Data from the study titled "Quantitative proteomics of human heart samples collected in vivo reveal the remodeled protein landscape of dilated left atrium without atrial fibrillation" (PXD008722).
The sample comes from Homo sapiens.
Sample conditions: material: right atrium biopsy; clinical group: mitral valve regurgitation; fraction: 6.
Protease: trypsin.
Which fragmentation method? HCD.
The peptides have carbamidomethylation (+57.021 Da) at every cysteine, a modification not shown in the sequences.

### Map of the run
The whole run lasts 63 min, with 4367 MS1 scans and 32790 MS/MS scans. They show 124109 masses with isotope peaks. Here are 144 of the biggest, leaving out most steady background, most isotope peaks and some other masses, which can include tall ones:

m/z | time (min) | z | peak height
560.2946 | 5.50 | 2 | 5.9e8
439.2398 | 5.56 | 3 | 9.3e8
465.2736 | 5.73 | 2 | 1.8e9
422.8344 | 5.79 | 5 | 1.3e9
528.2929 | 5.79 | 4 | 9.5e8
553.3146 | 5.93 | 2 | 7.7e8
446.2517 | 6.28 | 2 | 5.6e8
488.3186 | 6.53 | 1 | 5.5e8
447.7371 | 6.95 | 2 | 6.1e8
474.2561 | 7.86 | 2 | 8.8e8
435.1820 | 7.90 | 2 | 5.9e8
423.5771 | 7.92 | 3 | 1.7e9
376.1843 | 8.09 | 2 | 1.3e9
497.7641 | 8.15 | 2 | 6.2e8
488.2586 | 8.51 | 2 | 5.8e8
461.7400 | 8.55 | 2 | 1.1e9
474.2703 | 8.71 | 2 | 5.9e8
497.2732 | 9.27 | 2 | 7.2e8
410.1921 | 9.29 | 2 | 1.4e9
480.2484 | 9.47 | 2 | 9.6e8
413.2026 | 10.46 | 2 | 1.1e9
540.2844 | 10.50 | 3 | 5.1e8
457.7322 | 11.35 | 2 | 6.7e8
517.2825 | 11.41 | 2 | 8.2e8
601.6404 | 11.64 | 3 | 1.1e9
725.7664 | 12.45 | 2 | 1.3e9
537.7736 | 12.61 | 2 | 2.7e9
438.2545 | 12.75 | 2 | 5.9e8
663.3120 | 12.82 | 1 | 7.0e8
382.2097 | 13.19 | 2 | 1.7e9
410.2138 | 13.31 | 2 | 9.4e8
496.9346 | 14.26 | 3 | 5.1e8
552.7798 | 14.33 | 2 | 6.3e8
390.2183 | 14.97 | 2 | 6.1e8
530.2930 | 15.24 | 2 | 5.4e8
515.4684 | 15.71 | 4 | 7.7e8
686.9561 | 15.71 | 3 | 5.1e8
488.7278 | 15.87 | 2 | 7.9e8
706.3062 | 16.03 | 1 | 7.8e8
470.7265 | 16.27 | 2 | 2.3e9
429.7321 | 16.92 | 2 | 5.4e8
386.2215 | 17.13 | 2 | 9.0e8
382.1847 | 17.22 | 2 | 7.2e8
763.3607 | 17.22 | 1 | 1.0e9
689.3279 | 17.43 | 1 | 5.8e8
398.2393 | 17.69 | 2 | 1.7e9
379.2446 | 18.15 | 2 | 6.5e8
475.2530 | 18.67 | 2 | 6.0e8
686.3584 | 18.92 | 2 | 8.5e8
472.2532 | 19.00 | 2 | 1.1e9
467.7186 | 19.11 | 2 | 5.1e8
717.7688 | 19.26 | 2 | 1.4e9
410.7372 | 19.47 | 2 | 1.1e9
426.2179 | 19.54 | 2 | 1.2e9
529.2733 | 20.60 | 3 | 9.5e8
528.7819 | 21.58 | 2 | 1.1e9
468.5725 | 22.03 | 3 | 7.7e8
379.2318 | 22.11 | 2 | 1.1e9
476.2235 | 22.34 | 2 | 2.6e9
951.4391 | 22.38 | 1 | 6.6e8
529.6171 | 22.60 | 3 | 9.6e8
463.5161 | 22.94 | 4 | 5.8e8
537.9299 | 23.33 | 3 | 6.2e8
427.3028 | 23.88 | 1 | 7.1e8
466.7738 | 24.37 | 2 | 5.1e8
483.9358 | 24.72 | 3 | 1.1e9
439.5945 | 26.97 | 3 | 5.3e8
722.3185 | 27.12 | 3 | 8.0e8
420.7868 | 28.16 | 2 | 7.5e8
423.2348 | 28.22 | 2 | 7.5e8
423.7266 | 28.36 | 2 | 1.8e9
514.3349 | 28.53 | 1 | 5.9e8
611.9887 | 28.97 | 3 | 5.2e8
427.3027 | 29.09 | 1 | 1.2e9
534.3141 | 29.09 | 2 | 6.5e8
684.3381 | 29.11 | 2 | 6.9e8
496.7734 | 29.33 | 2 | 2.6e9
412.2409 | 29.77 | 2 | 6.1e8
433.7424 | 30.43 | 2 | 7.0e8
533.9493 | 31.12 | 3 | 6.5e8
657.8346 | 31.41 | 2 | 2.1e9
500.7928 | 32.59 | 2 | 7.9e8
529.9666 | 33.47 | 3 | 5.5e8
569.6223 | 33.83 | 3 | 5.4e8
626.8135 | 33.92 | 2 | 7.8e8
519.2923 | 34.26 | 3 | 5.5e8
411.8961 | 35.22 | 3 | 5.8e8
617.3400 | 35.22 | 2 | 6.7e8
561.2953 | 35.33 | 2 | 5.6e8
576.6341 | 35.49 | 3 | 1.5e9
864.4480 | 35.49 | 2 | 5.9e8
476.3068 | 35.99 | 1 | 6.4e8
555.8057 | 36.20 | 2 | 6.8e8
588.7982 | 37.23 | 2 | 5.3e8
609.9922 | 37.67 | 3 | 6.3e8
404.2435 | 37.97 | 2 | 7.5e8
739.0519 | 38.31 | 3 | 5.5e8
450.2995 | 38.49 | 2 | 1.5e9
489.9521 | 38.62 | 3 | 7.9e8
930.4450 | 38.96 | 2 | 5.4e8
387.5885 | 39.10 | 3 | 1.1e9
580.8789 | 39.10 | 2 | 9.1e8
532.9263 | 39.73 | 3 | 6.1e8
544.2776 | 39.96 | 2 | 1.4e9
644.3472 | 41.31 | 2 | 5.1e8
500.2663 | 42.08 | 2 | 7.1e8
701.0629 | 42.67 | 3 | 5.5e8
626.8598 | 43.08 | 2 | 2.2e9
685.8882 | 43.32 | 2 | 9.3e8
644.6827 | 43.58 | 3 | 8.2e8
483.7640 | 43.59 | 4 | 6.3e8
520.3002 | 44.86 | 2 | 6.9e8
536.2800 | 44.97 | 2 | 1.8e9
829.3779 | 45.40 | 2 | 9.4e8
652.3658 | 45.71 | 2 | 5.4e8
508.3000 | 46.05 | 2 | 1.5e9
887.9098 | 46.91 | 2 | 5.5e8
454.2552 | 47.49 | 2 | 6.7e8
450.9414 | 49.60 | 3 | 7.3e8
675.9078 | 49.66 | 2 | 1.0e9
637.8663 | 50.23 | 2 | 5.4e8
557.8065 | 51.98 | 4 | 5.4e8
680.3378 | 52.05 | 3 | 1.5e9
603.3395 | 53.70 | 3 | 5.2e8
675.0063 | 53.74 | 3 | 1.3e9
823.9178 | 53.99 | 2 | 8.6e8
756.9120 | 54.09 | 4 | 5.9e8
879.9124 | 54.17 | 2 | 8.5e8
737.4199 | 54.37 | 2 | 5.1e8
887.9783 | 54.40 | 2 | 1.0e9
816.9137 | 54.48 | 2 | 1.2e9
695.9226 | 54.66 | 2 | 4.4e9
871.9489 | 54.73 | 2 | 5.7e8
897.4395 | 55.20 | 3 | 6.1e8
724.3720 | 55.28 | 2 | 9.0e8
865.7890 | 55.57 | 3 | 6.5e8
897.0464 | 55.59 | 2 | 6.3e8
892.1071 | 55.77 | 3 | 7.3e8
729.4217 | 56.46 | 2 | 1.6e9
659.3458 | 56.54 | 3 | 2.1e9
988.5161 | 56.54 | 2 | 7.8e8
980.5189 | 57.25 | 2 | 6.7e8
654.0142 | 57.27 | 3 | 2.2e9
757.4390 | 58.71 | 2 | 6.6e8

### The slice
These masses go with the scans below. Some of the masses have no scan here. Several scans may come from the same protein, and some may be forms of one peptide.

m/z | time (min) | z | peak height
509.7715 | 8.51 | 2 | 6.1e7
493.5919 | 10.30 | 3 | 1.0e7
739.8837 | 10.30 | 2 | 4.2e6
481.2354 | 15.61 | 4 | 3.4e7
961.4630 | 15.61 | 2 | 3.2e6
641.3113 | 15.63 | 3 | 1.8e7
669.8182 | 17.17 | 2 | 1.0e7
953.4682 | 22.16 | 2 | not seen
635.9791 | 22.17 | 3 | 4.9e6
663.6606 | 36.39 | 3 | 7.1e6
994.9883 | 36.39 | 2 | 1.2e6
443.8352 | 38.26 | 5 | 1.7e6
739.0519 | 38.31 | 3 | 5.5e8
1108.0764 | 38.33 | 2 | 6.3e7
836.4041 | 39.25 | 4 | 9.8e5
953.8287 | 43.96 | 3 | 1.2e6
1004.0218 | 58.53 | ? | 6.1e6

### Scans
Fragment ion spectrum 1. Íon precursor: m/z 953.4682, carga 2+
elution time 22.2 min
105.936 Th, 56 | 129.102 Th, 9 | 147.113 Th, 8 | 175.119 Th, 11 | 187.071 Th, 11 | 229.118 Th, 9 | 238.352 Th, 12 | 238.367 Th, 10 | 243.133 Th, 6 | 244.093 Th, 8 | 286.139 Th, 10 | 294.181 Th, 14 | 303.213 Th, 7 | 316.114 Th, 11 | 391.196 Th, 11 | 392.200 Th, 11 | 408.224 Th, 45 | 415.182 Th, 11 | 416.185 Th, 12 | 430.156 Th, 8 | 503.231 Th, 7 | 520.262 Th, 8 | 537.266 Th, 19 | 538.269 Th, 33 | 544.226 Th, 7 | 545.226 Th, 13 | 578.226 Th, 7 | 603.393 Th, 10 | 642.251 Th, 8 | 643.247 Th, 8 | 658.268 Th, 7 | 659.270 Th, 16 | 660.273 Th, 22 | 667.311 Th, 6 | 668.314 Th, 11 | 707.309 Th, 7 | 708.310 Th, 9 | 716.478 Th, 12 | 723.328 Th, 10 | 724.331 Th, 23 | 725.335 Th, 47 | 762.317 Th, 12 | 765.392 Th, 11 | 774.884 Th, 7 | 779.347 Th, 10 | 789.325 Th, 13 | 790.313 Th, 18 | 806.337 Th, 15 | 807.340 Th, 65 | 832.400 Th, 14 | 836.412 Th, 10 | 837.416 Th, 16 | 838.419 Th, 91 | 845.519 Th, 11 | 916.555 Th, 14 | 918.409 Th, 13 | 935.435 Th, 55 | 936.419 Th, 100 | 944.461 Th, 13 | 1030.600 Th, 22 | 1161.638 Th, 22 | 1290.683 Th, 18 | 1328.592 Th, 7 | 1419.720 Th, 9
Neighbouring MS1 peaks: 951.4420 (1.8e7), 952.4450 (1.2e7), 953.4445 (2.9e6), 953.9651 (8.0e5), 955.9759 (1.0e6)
Ranked matches: {"LEDEEEMNAELTAKKR": "very strong"}
Protein: Myosin-6 (MYH6, P13533) (or a close relative)
Assigned peaks:
* 175.119 = y1
* 243.133 = b2
* 303.213 = y2
* 603.393 = y5
* 716.478 = y6
* 774.884 = y13²⁺
* 832.400 = y14²⁺
* 845.519 = y7
* 916.555 = y8
* 944.461 = parent-H2O²⁺
* 1030.600 = y9
* 1161.638 = y10
* 1290.683 = y11
* 1419.720 = y12

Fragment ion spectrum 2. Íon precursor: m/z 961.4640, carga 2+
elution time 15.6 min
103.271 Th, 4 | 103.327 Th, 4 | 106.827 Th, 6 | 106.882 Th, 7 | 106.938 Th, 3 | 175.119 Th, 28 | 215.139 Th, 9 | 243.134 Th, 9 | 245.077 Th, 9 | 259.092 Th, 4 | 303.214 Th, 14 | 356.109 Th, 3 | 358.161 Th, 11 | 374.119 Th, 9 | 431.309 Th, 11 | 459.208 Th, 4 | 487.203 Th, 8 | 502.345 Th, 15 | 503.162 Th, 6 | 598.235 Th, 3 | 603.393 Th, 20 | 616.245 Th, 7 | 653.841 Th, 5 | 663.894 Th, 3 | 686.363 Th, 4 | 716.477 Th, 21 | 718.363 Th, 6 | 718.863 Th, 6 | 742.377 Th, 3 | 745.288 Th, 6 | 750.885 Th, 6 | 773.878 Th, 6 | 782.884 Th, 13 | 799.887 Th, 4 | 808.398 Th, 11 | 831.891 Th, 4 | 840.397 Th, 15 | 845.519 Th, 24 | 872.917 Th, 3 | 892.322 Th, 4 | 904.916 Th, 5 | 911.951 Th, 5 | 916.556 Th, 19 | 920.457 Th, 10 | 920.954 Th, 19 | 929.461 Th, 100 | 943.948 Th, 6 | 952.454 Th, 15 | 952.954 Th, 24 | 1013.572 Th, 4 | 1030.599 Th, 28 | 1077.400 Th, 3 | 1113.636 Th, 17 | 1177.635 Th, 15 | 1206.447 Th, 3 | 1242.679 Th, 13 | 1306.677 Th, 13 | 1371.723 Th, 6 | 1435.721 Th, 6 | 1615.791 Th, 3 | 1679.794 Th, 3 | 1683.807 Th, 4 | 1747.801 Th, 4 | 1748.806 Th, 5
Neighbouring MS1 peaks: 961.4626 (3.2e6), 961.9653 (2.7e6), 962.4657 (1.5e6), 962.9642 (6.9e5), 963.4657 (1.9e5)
Relative to scan 1, the neutral mass is about 15.99 Da heavier. Recurring here: scan 1's b2, y1, y2, y5, y6, y7, y8 and y9. Moved by the same mass, divided by the ion's charge: that scan's y10 to 1177.635, y11 to 1306.677, y12 to 1435.721, y13²⁺ to 782.884, y14²⁺ to 840.397.
Ranked matches: {"LEDEEEM[Oxidation]NAELTAKKR": "very strong"}
Protein: Myosin-6 (MYH6, P13533) (or a close relative)
Assigned peaks:
* 175.119 = y1
* 215.139 = a2
* 243.134 = b2
* 245.077 = ED internal
* 259.092 = EE internal
* 303.214 = y2
* 356.109 = EDE-H2O internal
* 358.161 = b3
* 374.119 = EDE internal
* 431.309 = y3
* 459.208 = a4
* 487.203 = b4
* 502.345 = y4
* 503.162 = EDEE internal
* 598.235 = b5-H2O
* 603.393 = y5
* 616.245 = b5
* 653.841 = y11²⁺
* 686.363 = y12-CH4SO²⁺
* 716.477 = y6
* 718.363 = y12²⁺
* 718.863 = y12²⁺ iso1
* 745.288 = b6
* 750.885 = y13-CH4SO²⁺
* 773.878 = y13-H2O²⁺
* 782.884 = y13²⁺
* 808.398 = y14-CH4SO²⁺
* 831.891 = y14-NH3²⁺
* 840.397 = y14²⁺
* 845.519 = y7
* 872.917 = y15-CH4SO²⁺
* 892.322 = b7
* 904.916 = y15²⁺
* 916.556 = y8
* 929.461 = parent-CH4SO²⁺
* 952.454 = parent-H2O²⁺
* 952.954 = parent-NH3²⁺
* 1013.572 = y9-NH3
* 1030.599 = y9
* 1077.400 = b9
* 1113.636 = y10-CH4SO
* 1177.635 = y10
* 1206.447 = b10
* 1242.679 = y11-CH4SO
* 1306.677 = y11
* 1371.723 = y12-CH4SO
* 1435.721 = y12
* 1615.791 = y14-CH4SO
* 1679.794 = y14
* 1683.807 = b15-CH4SO
* 1747.801 = b15
* 1748.806 = b15 iso1

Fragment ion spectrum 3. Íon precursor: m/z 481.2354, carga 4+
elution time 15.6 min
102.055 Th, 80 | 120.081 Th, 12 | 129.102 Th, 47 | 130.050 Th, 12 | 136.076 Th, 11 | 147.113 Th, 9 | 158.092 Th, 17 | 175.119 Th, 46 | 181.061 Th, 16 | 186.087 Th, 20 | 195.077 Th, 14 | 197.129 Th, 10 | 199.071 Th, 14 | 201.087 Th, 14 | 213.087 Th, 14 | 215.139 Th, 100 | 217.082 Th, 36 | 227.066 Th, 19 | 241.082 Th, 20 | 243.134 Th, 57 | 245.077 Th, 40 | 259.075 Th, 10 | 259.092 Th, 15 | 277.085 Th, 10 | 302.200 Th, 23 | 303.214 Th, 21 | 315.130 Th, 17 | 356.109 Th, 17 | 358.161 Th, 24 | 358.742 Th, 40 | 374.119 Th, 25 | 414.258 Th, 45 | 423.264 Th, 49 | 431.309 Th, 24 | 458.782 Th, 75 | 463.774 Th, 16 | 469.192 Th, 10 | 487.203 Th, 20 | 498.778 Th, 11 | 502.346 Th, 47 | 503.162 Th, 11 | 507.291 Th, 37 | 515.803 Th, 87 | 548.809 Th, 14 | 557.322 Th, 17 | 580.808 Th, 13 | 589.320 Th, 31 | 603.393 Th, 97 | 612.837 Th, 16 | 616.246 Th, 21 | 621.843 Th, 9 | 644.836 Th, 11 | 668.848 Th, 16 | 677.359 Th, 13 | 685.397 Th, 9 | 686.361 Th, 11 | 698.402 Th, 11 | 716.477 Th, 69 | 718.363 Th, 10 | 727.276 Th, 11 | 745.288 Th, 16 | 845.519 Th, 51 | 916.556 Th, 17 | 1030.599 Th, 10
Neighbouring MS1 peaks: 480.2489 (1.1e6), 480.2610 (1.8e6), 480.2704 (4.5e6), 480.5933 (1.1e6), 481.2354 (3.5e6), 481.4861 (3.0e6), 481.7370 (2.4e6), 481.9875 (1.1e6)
Same neutral mass as scan 2, in a different charge state and at about the same time. The peaks in common include that scan's y3, y4, y5, y6, y7, y8, y9 and y12²⁺.
Ranked matches: {"LEDEEEM[Oxidation]NAELTAKKR": "very strong"}
Protein: Myosin-6 (MYH6, P13533) (or a close relative)
Assigned peaks:
* 102.055 = E immonium
* 158.092 = y1-NH3
* 175.119 = y1
* 186.087 = NA internal
* 201.087 = AE internal
* 215.139 = a2
* 217.082 = ED-CO internal
* 227.066 = ED-H2O internal
* 241.082 = EE-H2O internal
* 243.134 = b2
* 245.077 = ED internal
* 259.075 = EM[Oxidation]-H2O internal
* 259.092 = EE internal
* 277.085 = EM[Oxidation] internal
* 302.200 = y5²⁺
* 303.214 = y2
* 315.130 = NAE internal
* 356.109 = EDE-H2O internal
* 358.161 = b3
* 358.742 = y6²⁺
* 374.119 = EDE internal
* 414.258 = y7-H2O²⁺
* 423.264 = y7²⁺
* 431.309 = y3
* 458.782 = y8²⁺
* 469.192 = b4-H2O
* 487.203 = b4
* 502.346 = y4
* 503.162 = EDEE internal
* 507.291 = y9-NH3²⁺
* 515.803 = y9²⁺
* 557.322 = y10-CH4SO²⁺
* 580.808 = y10-NH3²⁺
* 589.320 = y10²⁺
* 603.393 = y5
* 616.246 = b5
* 644.836 = y11-H2O²⁺
* 686.361 = y12-CH4SO²⁺
* 716.477 = y6
* 718.363 = y12²⁺
* 727.276 = b6-H2O
* 745.288 = b6
* 845.519 = y7
* 916.556 = y8
* 1030.599 = y9

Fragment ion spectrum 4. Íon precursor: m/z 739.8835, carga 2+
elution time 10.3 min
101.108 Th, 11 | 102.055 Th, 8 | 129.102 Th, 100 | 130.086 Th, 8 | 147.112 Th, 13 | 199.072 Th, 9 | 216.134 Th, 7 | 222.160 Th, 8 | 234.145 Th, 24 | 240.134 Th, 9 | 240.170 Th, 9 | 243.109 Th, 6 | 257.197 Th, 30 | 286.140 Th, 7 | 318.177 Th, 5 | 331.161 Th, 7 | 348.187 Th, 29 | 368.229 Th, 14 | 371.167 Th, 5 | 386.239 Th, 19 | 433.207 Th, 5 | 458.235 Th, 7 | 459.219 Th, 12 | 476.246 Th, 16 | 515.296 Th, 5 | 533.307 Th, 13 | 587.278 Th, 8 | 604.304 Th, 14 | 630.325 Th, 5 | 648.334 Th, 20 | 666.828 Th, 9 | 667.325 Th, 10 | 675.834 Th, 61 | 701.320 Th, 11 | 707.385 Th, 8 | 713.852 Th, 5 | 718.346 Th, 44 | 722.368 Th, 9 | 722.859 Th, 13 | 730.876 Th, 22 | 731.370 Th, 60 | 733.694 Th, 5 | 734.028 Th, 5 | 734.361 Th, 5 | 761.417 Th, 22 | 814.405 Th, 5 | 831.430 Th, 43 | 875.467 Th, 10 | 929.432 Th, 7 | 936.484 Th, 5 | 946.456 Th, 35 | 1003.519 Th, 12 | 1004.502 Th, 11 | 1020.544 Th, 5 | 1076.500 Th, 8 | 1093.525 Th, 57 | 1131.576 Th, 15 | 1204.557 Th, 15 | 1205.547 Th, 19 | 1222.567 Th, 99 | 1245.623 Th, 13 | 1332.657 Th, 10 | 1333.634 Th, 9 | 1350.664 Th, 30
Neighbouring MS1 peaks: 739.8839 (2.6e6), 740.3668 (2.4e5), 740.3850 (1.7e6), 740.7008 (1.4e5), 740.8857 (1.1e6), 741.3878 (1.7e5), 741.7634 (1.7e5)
Ranked matches: {"KKEFDINQQNSK": "very strong"}
Protein: Myosin-6 (MYH6, P13533)
Assigned peaks:
* 101.108 = a1
* 102.055 = E immonium
* 129.102 = y1-H2O
* 130.086 = y1-NH3
* 147.112 = y1
* 216.134 = y2-H2O
* 234.145 = y2
* 240.170 = b2-NH3
* 243.109 = NQ internal
* 257.197 = b2
* 331.161 = y3-NH3
* 348.187 = y3
* 368.229 = b3-H2O
* 371.167 = NQQ internal
* 386.239 = b3
* 458.235 = y4-H2O
* 459.219 = y4-NH3
* 476.246 = y4
* 515.296 = b4-H2O
* 533.307 = b4
* 587.278 = y5-NH3
* 604.304 = y5
* 630.325 = b5-H2O
* 648.334 = b5
* 666.828 = b11²⁺
* 667.325 = y11-NH3²⁺
* 675.834 = y11²⁺
* 701.320 = y6-NH3
* 718.346 = y6
* 730.876 = parent-H2O²⁺
* 731.370 = parent-NH3²⁺
* 761.417 = b6
* 814.405 = y7-NH3
* 831.430 = y7
* 875.467 = b7
* 929.432 = y8-NH3
* 946.456 = y8
* 1003.519 = b8
* 1076.500 = y9-NH3
* 1093.525 = y9
* 1131.576 = b9
* 1204.557 = y10-H2O
* 1205.547 = y10-NH3
* 1222.567 = y10
* 1245.623 = b10
* 1332.657 = b11
* 1333.634 = y11-NH3
* 1350.664 = y11

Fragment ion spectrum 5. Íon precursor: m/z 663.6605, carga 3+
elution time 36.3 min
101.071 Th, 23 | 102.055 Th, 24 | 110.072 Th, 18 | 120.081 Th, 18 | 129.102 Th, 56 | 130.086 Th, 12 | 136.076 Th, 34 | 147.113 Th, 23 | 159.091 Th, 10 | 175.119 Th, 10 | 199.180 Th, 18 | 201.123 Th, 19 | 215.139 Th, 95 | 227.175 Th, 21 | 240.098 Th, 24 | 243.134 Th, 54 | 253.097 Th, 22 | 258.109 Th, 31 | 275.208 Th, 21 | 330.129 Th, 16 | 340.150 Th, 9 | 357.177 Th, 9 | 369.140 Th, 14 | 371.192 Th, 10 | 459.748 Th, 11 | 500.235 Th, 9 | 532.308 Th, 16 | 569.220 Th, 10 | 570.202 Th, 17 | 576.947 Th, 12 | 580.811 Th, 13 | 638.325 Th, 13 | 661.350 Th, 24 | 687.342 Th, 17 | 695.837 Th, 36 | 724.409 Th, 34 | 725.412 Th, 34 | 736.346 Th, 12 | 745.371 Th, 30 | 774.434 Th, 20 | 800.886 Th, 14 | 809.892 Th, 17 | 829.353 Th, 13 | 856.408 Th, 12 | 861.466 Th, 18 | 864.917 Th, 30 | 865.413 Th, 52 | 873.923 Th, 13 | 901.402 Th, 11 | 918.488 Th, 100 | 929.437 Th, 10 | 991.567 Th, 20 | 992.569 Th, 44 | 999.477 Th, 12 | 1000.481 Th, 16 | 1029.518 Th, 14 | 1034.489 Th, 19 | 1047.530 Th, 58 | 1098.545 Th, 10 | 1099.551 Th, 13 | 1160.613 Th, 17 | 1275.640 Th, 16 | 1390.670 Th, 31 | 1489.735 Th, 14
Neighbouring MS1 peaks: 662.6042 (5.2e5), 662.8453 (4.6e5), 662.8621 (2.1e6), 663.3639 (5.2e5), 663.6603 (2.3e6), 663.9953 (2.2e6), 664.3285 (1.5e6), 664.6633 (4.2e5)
Ranked matches: {"LEQQ[Deamidated]VDDLEGSLEQEKK": "very strong"}
Protein: Myosin-6 (MYH6, P13533) (or a close relative)
Assigned peaks:
* 101.071 = Q immonium
* 102.055 = E immonium
* 129.102 = y1-H2O
* 130.086 = y1-NH3
* 147.113 = y1
* 201.123 = SL internal
* 215.139 = a2
* 240.098 = EQ-H2O internal
* 243.134 = b2
* 258.109 = EQ internal
* 275.208 = y2
* 330.129 = VDD internal
* 357.177 = QQ[Deamidated]V internal
* 371.192 = b3
* 459.748 = y8²⁺
* 500.235 = b4
* 532.308 = y4
* 580.811 = y10²⁺
* 638.325 = y11²⁺
* 661.350 = y5
* 695.837 = y12²⁺
* 745.371 = y13²⁺
* 774.434 = y6
* 800.886 = y14-H2O²⁺
* 809.892 = y14²⁺
* 829.353 = b7
* 861.466 = y7
* 864.917 = y15-H2O²⁺
* 865.413 = y15-NH3²⁺
* 873.923 = y15²⁺
* 918.488 = y8
* 929.437 = y16-H2O²⁺
* 1029.518 = y9-H2O
* 1047.530 = y9
* 1160.613 = y10
* 1275.640 = y11
* 1390.670 = y12
* 1489.735 = y13

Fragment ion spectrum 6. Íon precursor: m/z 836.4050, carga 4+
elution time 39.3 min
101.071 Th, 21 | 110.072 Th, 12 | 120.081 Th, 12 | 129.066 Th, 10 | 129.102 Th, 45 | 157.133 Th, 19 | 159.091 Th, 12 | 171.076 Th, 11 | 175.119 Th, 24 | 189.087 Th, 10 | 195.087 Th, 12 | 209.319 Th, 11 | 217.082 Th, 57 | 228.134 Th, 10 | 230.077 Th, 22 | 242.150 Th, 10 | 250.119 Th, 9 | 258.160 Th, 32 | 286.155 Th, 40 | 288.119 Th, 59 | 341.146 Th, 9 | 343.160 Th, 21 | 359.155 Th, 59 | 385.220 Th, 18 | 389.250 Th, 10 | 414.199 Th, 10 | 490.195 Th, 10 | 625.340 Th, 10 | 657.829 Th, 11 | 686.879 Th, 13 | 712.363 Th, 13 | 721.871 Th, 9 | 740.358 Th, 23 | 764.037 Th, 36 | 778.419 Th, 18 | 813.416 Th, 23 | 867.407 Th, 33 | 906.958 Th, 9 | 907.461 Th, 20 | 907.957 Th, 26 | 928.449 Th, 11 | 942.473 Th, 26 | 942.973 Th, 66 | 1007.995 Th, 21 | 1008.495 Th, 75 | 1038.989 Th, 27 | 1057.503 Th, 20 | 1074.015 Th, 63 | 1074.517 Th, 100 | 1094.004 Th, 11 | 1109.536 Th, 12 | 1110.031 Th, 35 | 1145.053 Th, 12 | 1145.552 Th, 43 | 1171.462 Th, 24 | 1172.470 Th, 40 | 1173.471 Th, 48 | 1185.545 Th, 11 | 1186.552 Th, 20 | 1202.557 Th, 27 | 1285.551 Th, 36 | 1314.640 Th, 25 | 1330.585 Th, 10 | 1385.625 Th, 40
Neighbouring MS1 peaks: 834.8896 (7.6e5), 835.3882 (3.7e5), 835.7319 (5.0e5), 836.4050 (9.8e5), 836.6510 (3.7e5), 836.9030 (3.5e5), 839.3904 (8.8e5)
Ranked matches: {"NDLQLQVQAEQDNLN[Deamidated]DAEERCDQLIKNK": "very weak", "NDLQLQVQAEQDNLNDAEERCDQ[Deamidated]LIKNK": "very weak", "NDLQLQVQAEQDNLNDAEERCDQLIKN[Deamidated]K": "very weak"}
Localization is not certain.
Protein: Myosin-6 (MYH6, P13533), if the peptide is right
Assigned peaks, assuming the first:
* 101.071 = Q immonium
* 129.102 = y1-H2O
* 230.077 = b2
* 343.160 = b3
* 389.250 = y3
* 712.363 = b6
* 867.407 = y14²⁺
* 1094.004 = y18-NH3²⁺
* 1202.557 = y20²⁺

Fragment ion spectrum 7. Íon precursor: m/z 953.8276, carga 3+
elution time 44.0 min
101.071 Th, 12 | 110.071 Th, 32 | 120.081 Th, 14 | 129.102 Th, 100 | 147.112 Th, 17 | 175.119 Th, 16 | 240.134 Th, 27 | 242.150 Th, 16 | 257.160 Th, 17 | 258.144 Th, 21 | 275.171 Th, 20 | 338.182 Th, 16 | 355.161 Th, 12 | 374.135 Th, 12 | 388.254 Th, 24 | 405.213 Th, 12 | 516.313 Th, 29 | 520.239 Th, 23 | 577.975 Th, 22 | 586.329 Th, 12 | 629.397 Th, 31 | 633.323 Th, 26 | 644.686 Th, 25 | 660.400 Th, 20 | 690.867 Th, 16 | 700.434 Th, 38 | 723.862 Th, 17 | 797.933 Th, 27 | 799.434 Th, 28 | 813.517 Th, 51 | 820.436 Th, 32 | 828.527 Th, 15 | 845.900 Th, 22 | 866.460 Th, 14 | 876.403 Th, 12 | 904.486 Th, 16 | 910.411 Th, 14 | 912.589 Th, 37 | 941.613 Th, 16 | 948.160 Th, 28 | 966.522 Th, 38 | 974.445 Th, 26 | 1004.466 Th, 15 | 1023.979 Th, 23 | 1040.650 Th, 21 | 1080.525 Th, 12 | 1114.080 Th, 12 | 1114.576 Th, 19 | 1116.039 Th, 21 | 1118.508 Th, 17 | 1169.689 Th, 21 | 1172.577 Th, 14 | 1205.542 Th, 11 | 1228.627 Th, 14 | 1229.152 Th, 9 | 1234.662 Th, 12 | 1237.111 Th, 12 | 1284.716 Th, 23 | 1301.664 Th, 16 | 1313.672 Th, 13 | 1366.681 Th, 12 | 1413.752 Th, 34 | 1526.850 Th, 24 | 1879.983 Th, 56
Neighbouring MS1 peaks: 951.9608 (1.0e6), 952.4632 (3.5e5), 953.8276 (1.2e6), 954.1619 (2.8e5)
Ranked matches: {"KEFDIN[Deamidated]QQNSKIEDEQVLALQLQK": "weak", "KEFDINQ[Deamidated]QNSKIEDEQVLALQLQK": "weak"}
Localization is not certain.
Protein: Myosin-6 (MYH6, P13533)
Assigned peaks, assuming the first:
* 101.071 = Q immonium
* 120.081 = F immonium
* 129.102 = y1-H2O
* 147.112 = y1
* 240.134 = b2-H2O
* 242.150 = LQ internal
* 257.160 = y2-H2O
* 258.144 = b2
* 275.171 = y2
* 388.254 = y3
* 405.213 = b3
* 516.313 = y4
* 520.239 = b4
* 629.397 = y5
* 633.323 = b5
* 700.434 = y6
* 723.862 = b12²⁺
* 813.517 = y7
* 845.900 = b14²⁺
* 876.403 = b7
* 910.411 = b15²⁺
* 912.589 = y8
* 948.160 = parent-NH3³⁺
* 974.445 = b16²⁺
* 1004.466 = b8
* 1023.979 = b17²⁺
* 1040.650 = y9
* 1080.525 = b18²⁺
* 1114.080 = y19²⁺
* 1114.576 = y19²⁺ iso1
* 1116.039 = b19²⁺
* 1118.508 = b9
* 1169.689 = y10
* 1172.577 = b20²⁺
* 1205.542 = b10
* 1284.716 = y11
* 1301.664 = y22²⁺
* 1413.752 = y12
* 1526.850 = y13

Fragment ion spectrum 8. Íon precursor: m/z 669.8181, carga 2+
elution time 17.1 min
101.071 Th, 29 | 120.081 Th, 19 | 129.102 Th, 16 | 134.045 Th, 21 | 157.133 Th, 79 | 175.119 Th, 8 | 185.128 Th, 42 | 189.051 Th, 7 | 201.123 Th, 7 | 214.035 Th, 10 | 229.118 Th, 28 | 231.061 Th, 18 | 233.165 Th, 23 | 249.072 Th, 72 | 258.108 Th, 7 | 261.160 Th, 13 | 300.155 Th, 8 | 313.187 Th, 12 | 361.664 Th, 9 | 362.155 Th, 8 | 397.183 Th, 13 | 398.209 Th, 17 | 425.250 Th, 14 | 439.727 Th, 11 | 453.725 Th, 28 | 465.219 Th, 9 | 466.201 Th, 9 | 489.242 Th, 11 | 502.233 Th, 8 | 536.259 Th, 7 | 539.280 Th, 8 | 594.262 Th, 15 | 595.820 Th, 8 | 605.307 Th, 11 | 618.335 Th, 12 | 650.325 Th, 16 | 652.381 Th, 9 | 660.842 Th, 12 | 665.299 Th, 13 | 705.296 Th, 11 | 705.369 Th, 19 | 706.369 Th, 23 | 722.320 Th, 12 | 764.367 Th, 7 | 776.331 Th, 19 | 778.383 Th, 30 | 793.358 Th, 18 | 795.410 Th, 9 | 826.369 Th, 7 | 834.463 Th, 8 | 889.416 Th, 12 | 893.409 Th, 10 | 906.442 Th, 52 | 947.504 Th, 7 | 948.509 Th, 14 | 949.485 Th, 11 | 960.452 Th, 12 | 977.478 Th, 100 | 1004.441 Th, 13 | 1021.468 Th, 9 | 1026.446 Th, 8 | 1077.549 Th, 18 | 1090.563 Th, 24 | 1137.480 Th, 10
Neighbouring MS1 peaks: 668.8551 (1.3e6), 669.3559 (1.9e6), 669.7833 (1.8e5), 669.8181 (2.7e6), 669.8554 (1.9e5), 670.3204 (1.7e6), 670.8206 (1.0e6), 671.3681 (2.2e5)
Ranked matches: {"ALQEAHQQALDD": "very strong"}
Protein: Myosin-6 (MYH6, P13533) (or a close relative)
Assigned peaks:
* 101.071 = Q immonium
* 134.045 = y1
* 157.133 = a2
* 185.128 = b2
* 201.123 = LD-CO internal
* 229.118 = LD internal
* 231.061 = y2-H2O
* 249.072 = y2
* 258.108 = QE internal
* 300.155 = ALD internal
* 313.187 = b3
* 362.155 = y3
* 453.725 = b8²⁺
* 465.219 = AHQQ internal
* 466.201 = QEAH internal
* 489.242 = b9²⁺
* 650.325 = b6
* 778.383 = b7
* 826.369 = y7
* 889.416 = b8-NH3
* 906.442 = b8
* 949.485 = a9
* 960.452 = b9-NH3
* 977.478 = b9
* 1026.446 = y9
* 1090.563 = b10
* 1137.480 = y10-NH3

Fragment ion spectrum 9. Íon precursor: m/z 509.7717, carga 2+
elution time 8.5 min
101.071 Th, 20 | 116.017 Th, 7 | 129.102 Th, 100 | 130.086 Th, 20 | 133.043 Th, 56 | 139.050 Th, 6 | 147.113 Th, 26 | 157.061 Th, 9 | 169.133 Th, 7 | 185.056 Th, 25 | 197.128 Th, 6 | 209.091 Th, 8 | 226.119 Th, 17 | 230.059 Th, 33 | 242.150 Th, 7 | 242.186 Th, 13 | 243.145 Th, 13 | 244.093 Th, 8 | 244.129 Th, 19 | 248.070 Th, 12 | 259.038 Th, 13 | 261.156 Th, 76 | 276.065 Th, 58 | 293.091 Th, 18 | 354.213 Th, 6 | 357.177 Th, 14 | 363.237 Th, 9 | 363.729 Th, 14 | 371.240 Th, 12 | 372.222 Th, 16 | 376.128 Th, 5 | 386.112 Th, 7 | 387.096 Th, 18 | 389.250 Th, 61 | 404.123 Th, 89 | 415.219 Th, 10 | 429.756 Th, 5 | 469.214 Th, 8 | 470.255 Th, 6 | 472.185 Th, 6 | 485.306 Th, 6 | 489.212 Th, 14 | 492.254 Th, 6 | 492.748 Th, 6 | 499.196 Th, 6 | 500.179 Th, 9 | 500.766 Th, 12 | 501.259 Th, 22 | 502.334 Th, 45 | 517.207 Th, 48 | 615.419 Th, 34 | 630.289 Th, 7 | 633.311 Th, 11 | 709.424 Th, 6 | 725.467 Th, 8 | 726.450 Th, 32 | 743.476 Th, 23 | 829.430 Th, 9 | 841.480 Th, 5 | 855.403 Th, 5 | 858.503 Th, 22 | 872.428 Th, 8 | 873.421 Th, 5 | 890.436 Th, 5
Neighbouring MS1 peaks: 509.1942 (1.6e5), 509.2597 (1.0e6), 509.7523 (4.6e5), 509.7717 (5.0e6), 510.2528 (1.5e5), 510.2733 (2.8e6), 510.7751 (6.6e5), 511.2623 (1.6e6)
Ranked matches: {"CDQLIKNK": "very strong"}
Protein: Myosin-6 (MYH6, P13533) (or a close relative)
Assigned peaks:
* 101.071 = Q immonium
* 129.102 = y1-H2O
* 130.086 = y1-NH3
* 133.043 = a1
* 147.113 = y1
* 242.150 = QL internal
* 242.186 = IK internal
* 243.145 = y2-H2O
* 244.093 = DQ internal
* 244.129 = y2-NH3
* 248.070 = a2
* 261.156 = y2
* 276.065 = b2
* 357.177 = DQL internal
* 363.729 = y6-NH3²⁺
* 371.240 = y3-H2O
* 372.222 = y3-NH3
* 376.128 = a3
* 386.112 = b3-H2O
* 387.096 = b3-NH3
* 389.250 = y3
* 404.123 = b3
* 429.756 = y7²⁺
* 485.306 = y4-NH3
* 489.212 = a4
* 499.196 = b4-H2O
* 500.179 = b4-NH3
* 500.766 = parent-H2O²⁺
* 501.259 = parent-NH3²⁺
* 502.334 = y4
* 517.207 = b4
* 615.419 = y5
* 630.289 = b5
* 726.450 = y6-NH3
* 743.476 = y6
* 841.480 = y7-NH3
* 855.403 = b7-NH3
* 858.503 = y7
* 872.428 = b7

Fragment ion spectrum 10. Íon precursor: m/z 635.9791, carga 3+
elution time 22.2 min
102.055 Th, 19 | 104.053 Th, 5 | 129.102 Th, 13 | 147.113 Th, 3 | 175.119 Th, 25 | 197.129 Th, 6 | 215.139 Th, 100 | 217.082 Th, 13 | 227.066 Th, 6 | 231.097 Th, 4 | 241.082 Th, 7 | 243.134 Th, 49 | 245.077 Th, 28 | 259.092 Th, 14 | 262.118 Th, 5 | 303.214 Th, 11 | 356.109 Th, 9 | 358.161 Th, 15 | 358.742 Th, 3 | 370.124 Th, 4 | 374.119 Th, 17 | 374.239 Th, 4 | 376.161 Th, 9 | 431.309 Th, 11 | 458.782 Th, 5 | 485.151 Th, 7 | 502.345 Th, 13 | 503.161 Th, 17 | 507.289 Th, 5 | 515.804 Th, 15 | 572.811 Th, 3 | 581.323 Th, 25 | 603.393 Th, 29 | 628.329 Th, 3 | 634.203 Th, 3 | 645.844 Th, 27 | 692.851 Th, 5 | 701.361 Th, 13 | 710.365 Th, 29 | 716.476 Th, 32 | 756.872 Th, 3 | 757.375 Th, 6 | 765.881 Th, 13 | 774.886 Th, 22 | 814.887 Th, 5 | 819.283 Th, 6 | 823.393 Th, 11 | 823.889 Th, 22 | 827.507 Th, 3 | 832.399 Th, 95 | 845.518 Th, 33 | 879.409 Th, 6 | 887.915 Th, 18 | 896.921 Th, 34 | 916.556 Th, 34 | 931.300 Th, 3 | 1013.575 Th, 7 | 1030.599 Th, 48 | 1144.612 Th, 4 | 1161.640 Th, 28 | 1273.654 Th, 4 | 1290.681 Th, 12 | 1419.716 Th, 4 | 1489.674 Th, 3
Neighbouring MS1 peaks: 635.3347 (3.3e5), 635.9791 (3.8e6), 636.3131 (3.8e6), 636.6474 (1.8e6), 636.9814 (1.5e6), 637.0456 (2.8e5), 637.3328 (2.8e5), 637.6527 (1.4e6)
Same neutral mass as scan 1, in a different charge state and at about the same time. The peaks in common include that scan's y7, y8, y9, y10, y11, y12, y13²⁺ and y14²⁺.
Ranked matches: {"LEDEEEMNAELTAKKR": "very strong"}
Protein: Myosin-6 (MYH6, P13533) (or a close relative)
Assigned peaks:
* 102.055 = E immonium
* 104.053 = M immonium
* 175.119 = y1
* 215.139 = a2
* 217.082 = ED-CO internal
* 227.066 = ED-H2O internal
* 231.097 = EE-CO internal
* 241.082 = EE-H2O internal
* 243.134 = b2
* 245.077 = ED internal
* 259.092 = EE internal
* 303.214 = y2
* 356.109 = EDE-H2O internal
* 358.161 = b3
* 358.742 = y6²⁺
* 374.119 = EDE internal
* 431.309 = y3
* 458.782 = y8²⁺
* 502.345 = y4
* 503.161 = EDEE internal
* 507.289 = y9-NH3²⁺
* 515.804 = y9²⁺
* 572.811 = y10-NH3²⁺
* 581.323 = y10²⁺
* 603.393 = y5
* 645.844 = y11²⁺
* 701.361 = y12-H2O²⁺
* 710.365 = y12²⁺
* 716.476 = y6
* 765.881 = y13-H2O²⁺
* 774.886 = y13²⁺
* 823.393 = y14-H2O²⁺
* 823.889 = y14-NH3²⁺
* 827.507 = y7-H2O
* 832.399 = y14²⁺
* 845.518 = y7
* 887.915 = y15-H2O²⁺
* 896.921 = y15²⁺
* 916.556 = y8
* 1013.575 = y9-NH3
* 1030.599 = y9
* 1144.612 = y10-NH3
* 1161.640 = y10
* 1273.654 = y11-NH3
* 1290.681 = y11
* 1419.716 = y12

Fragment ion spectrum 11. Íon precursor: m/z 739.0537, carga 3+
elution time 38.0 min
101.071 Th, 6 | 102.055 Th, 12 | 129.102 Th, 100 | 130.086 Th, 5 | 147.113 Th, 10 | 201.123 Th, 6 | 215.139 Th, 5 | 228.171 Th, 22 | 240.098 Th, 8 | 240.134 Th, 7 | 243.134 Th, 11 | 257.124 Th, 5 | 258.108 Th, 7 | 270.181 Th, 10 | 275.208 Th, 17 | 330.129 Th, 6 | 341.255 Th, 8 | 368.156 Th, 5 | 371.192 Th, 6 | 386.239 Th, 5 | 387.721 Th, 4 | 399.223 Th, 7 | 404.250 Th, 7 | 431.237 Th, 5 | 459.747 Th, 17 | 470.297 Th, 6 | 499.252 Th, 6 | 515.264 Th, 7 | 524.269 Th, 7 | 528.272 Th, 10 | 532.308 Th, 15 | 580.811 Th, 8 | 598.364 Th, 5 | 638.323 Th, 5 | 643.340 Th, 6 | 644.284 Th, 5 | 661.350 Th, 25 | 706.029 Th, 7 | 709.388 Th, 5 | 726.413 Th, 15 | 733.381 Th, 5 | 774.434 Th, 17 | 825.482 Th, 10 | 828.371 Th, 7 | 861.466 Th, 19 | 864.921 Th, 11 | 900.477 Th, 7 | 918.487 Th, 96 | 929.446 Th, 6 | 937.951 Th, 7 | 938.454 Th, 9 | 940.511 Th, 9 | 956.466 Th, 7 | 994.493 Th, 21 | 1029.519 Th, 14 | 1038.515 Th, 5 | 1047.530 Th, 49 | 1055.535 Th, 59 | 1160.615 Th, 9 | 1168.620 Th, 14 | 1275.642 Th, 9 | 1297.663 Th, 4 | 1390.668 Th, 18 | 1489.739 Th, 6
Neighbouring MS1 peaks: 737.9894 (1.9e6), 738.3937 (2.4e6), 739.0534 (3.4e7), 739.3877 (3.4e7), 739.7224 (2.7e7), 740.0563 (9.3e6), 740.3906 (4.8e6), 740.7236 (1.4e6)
Relative to scan 5, this peptide measures about 226.18 Da heavier. The peaks in common include that scan's y8²⁺, y9, y10, y10²⁺, y11, y11²⁺, y12 and y13. Shifted by that mass: scan 5's b4 to 726.413 (b6 here), b7 to 1055.535 (b9 here).
Ranked matches: {"VKLEQQVDDLEGSLEQEKK": "very strong"}
Protein: Myosin-6 (MYH6, P13533) (or a close relative)
Assigned peaks:
* 101.071 = Q immonium
* 102.055 = E immonium
* 129.102 = y1-H2O
* 130.086 = y1-NH3
* 147.113 = y1
* 201.123 = SL internal
* 215.139 = LE-CO internal
* 228.171 = b2
* 240.098 = EQ-H2O internal
* 243.134 = LE internal
* 257.124 = QQ internal
* 258.108 = EQ internal
* 275.208 = y2
* 330.129 = VDD internal
* 341.255 = b3
* 371.192 = LEQ internal
* 386.239 = y3-H2O
* 387.721 = y6²⁺
* 404.250 = y3
* 431.237 = y7²⁺
* 459.747 = y8²⁺
* 470.297 = b4
* 499.252 = LEQQ internal
* 515.264 = y9-H2O²⁺
* 524.269 = y9²⁺
* 528.272 = b9²⁺
* 532.308 = y4
* 580.811 = y10²⁺
* 638.323 = y11²⁺
* 643.340 = y5-H2O
* 661.350 = y5
* 706.029 = y18³⁺
* 709.388 = b6-NH3
* 726.413 = b6
* 733.381 = parent-NH3³⁺
* 774.434 = y6
* 825.482 = b7
* 861.466 = y7
* 864.921 = y15-NH3²⁺
* 900.477 = y8-H2O
* 918.487 = y8
* 929.446 = y16-NH3²⁺
* 937.951 = y16²⁺
* 938.454 = y16²⁺ iso1
* 940.511 = b8
* 994.493 = y17²⁺
* 1029.519 = y9-H2O
* 1038.515 = b9-NH3
* 1047.530 = y9
* 1055.535 = b9
* 1160.615 = y10
* 1168.620 = b10
* 1275.642 = y11
* 1297.663 = b11
* 1390.668 = y12
* 1489.739 = y13

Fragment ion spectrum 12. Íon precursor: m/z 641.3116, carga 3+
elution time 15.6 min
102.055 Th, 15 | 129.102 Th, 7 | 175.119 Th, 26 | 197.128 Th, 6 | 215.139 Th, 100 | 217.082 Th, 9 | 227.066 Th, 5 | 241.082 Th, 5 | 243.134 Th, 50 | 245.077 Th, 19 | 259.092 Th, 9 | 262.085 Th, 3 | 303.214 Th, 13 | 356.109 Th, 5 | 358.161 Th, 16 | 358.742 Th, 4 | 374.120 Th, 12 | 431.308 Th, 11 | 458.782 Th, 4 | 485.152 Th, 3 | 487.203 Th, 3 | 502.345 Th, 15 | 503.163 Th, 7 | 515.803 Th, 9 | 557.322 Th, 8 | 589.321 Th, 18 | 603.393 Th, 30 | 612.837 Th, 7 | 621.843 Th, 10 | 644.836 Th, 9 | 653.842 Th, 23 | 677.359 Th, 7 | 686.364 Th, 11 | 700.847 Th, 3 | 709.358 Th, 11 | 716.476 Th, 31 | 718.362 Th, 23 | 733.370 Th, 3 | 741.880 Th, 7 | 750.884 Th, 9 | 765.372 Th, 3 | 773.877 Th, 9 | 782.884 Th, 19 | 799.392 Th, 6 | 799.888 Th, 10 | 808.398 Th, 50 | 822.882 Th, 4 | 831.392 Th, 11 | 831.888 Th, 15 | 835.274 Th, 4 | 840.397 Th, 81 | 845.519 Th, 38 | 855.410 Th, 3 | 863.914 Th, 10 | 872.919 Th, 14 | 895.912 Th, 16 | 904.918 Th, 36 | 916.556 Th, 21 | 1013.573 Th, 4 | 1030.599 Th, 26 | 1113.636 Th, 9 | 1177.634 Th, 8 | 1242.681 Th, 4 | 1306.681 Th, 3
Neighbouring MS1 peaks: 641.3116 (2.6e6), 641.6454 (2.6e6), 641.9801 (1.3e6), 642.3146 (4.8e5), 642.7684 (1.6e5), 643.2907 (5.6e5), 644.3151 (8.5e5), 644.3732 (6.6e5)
The same neutral mass as scan 3, in a different charge state and at about the same time. The peaks in common include that scan's y6²⁺, y7, y8, y8²⁺, y9, y9²⁺, y10²⁺ and y12²⁺.
Ranked matches: {"LEDEEEM[Oxidation]NAELTAKKR": "very strong"}
Protein: Myosin-6 (MYH6, P13533) (or a close relative)
Assigned peaks:
* 102.055 = E immonium
* 175.119 = y1
* 215.139 = a2
* 217.082 = ED-CO internal
* 227.066 = ED-H2O internal
* 241.082 = EE-H2O internal
* 243.134 = b2
* 245.077 = ED internal
* 259.092 = EE internal
* 262.085 = M[Oxidation]N internal
* 303.214 = y2
* 356.109 = EDE-H2O internal
* 358.161 = b3
* 358.742 = y6²⁺
* 374.120 = EDE internal
* 431.308 = y3
* 458.782 = y8²⁺
* 487.203 = b4
* 502.345 = y4
* 503.163 = EDEE internal
* 515.803 = y9²⁺
* 557.322 = y10-CH4SO²⁺
* 589.321 = y10²⁺
* 603.393 = y5
* 621.843 = y11-CH4SO²⁺
* 644.836 = y11-H2O²⁺
* 653.842 = y11²⁺
* 686.364 = y12-CH4SO²⁺
* 709.358 = y12-H2O²⁺
* 716.476 = y6
* 718.362 = y12²⁺
* 750.884 = y13-CH4SO²⁺
* 773.877 = y13-H2O²⁺
* 782.884 = y13²⁺
* 808.398 = y14-CH4SO²⁺
* 831.392 = y14-H2O²⁺
* 831.888 = y14-NH3²⁺
* 840.397 = y14²⁺
* 845.519 = y7
* 872.919 = y15-CH4SO²⁺
* 895.912 = y15-H2O²⁺
* 904.918 = y15²⁺
* 916.556 = y8
* 1013.573 = y9-NH3
* 1030.599 = y9
* 1113.636 = y10-CH4SO
* 1177.634 = y10
* 1242.681 = y11-CH4SO
* 1306.681 = y11

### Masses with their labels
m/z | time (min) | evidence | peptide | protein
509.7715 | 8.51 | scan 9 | CDQLIKNK | MYH6 (or a close relative)
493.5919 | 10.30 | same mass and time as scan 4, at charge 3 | KKEFDINQQNSK | MYH6
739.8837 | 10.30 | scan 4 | KKEFDINQQNSK | MYH6
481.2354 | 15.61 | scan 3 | LEDEEEM[Oxidation]NAELTAKKR | MYH6 (or a close relative)
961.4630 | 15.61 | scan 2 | LEDEEEM[Oxidation]NAELTAKKR | MYH6 (or a close relative)
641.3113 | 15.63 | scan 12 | LEDEEEM[Oxidation]NAELTAKKR | MYH6 (or a close relative)
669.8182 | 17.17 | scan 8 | ALQEAHQQALDD | MYH6 (or a close relative)
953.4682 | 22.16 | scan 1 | LEDEEEMNAELTAKKR | MYH6 (or a close relative)
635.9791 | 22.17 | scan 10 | LEDEEEMNAELTAKKR | MYH6 (or a close relative)
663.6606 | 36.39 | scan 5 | LEQQ[Deamidated]VDDLEGSLEQEKK | MYH6 (or a close relative)
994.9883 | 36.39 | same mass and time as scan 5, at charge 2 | LEQQ[Deamidated]VDDLEGSLEQEKK | MYH6 (or a close relative)
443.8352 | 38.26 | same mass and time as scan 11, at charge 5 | VKLEQQVDDLEGSLEQEKK | MYH6 (or a close relative)
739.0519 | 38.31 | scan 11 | VKLEQQVDDLEGSLEQEKK | MYH6 (or a close relative)
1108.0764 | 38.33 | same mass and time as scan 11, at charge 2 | VKLEQQVDDLEGSLEQEKK | MYH6 (or a close relative)
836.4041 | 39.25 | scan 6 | NDLQLQVQAEQDNLN[Deamidated]DAEERCDQLIKNK (only a guess) | MYH6, if the peptide is right
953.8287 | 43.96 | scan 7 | KEFDIN[Deamidated]QQNSKIEDEQVLALQLQK (site uncertain) | MYH6
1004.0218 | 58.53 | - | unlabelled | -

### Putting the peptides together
- Scans 1, 2, 3, 4, 5, 7, 8, 9, 10, 11 and 12: 7 peptides of Myosin-6 (MYH6, P13533). These scans cover residues 907-914, 928-943, 1000-1011, 1027-1045 and 1084-1108 of its 1939 residues. 5 of the peptides could also come from a close relative. Scan 6 may belong here too.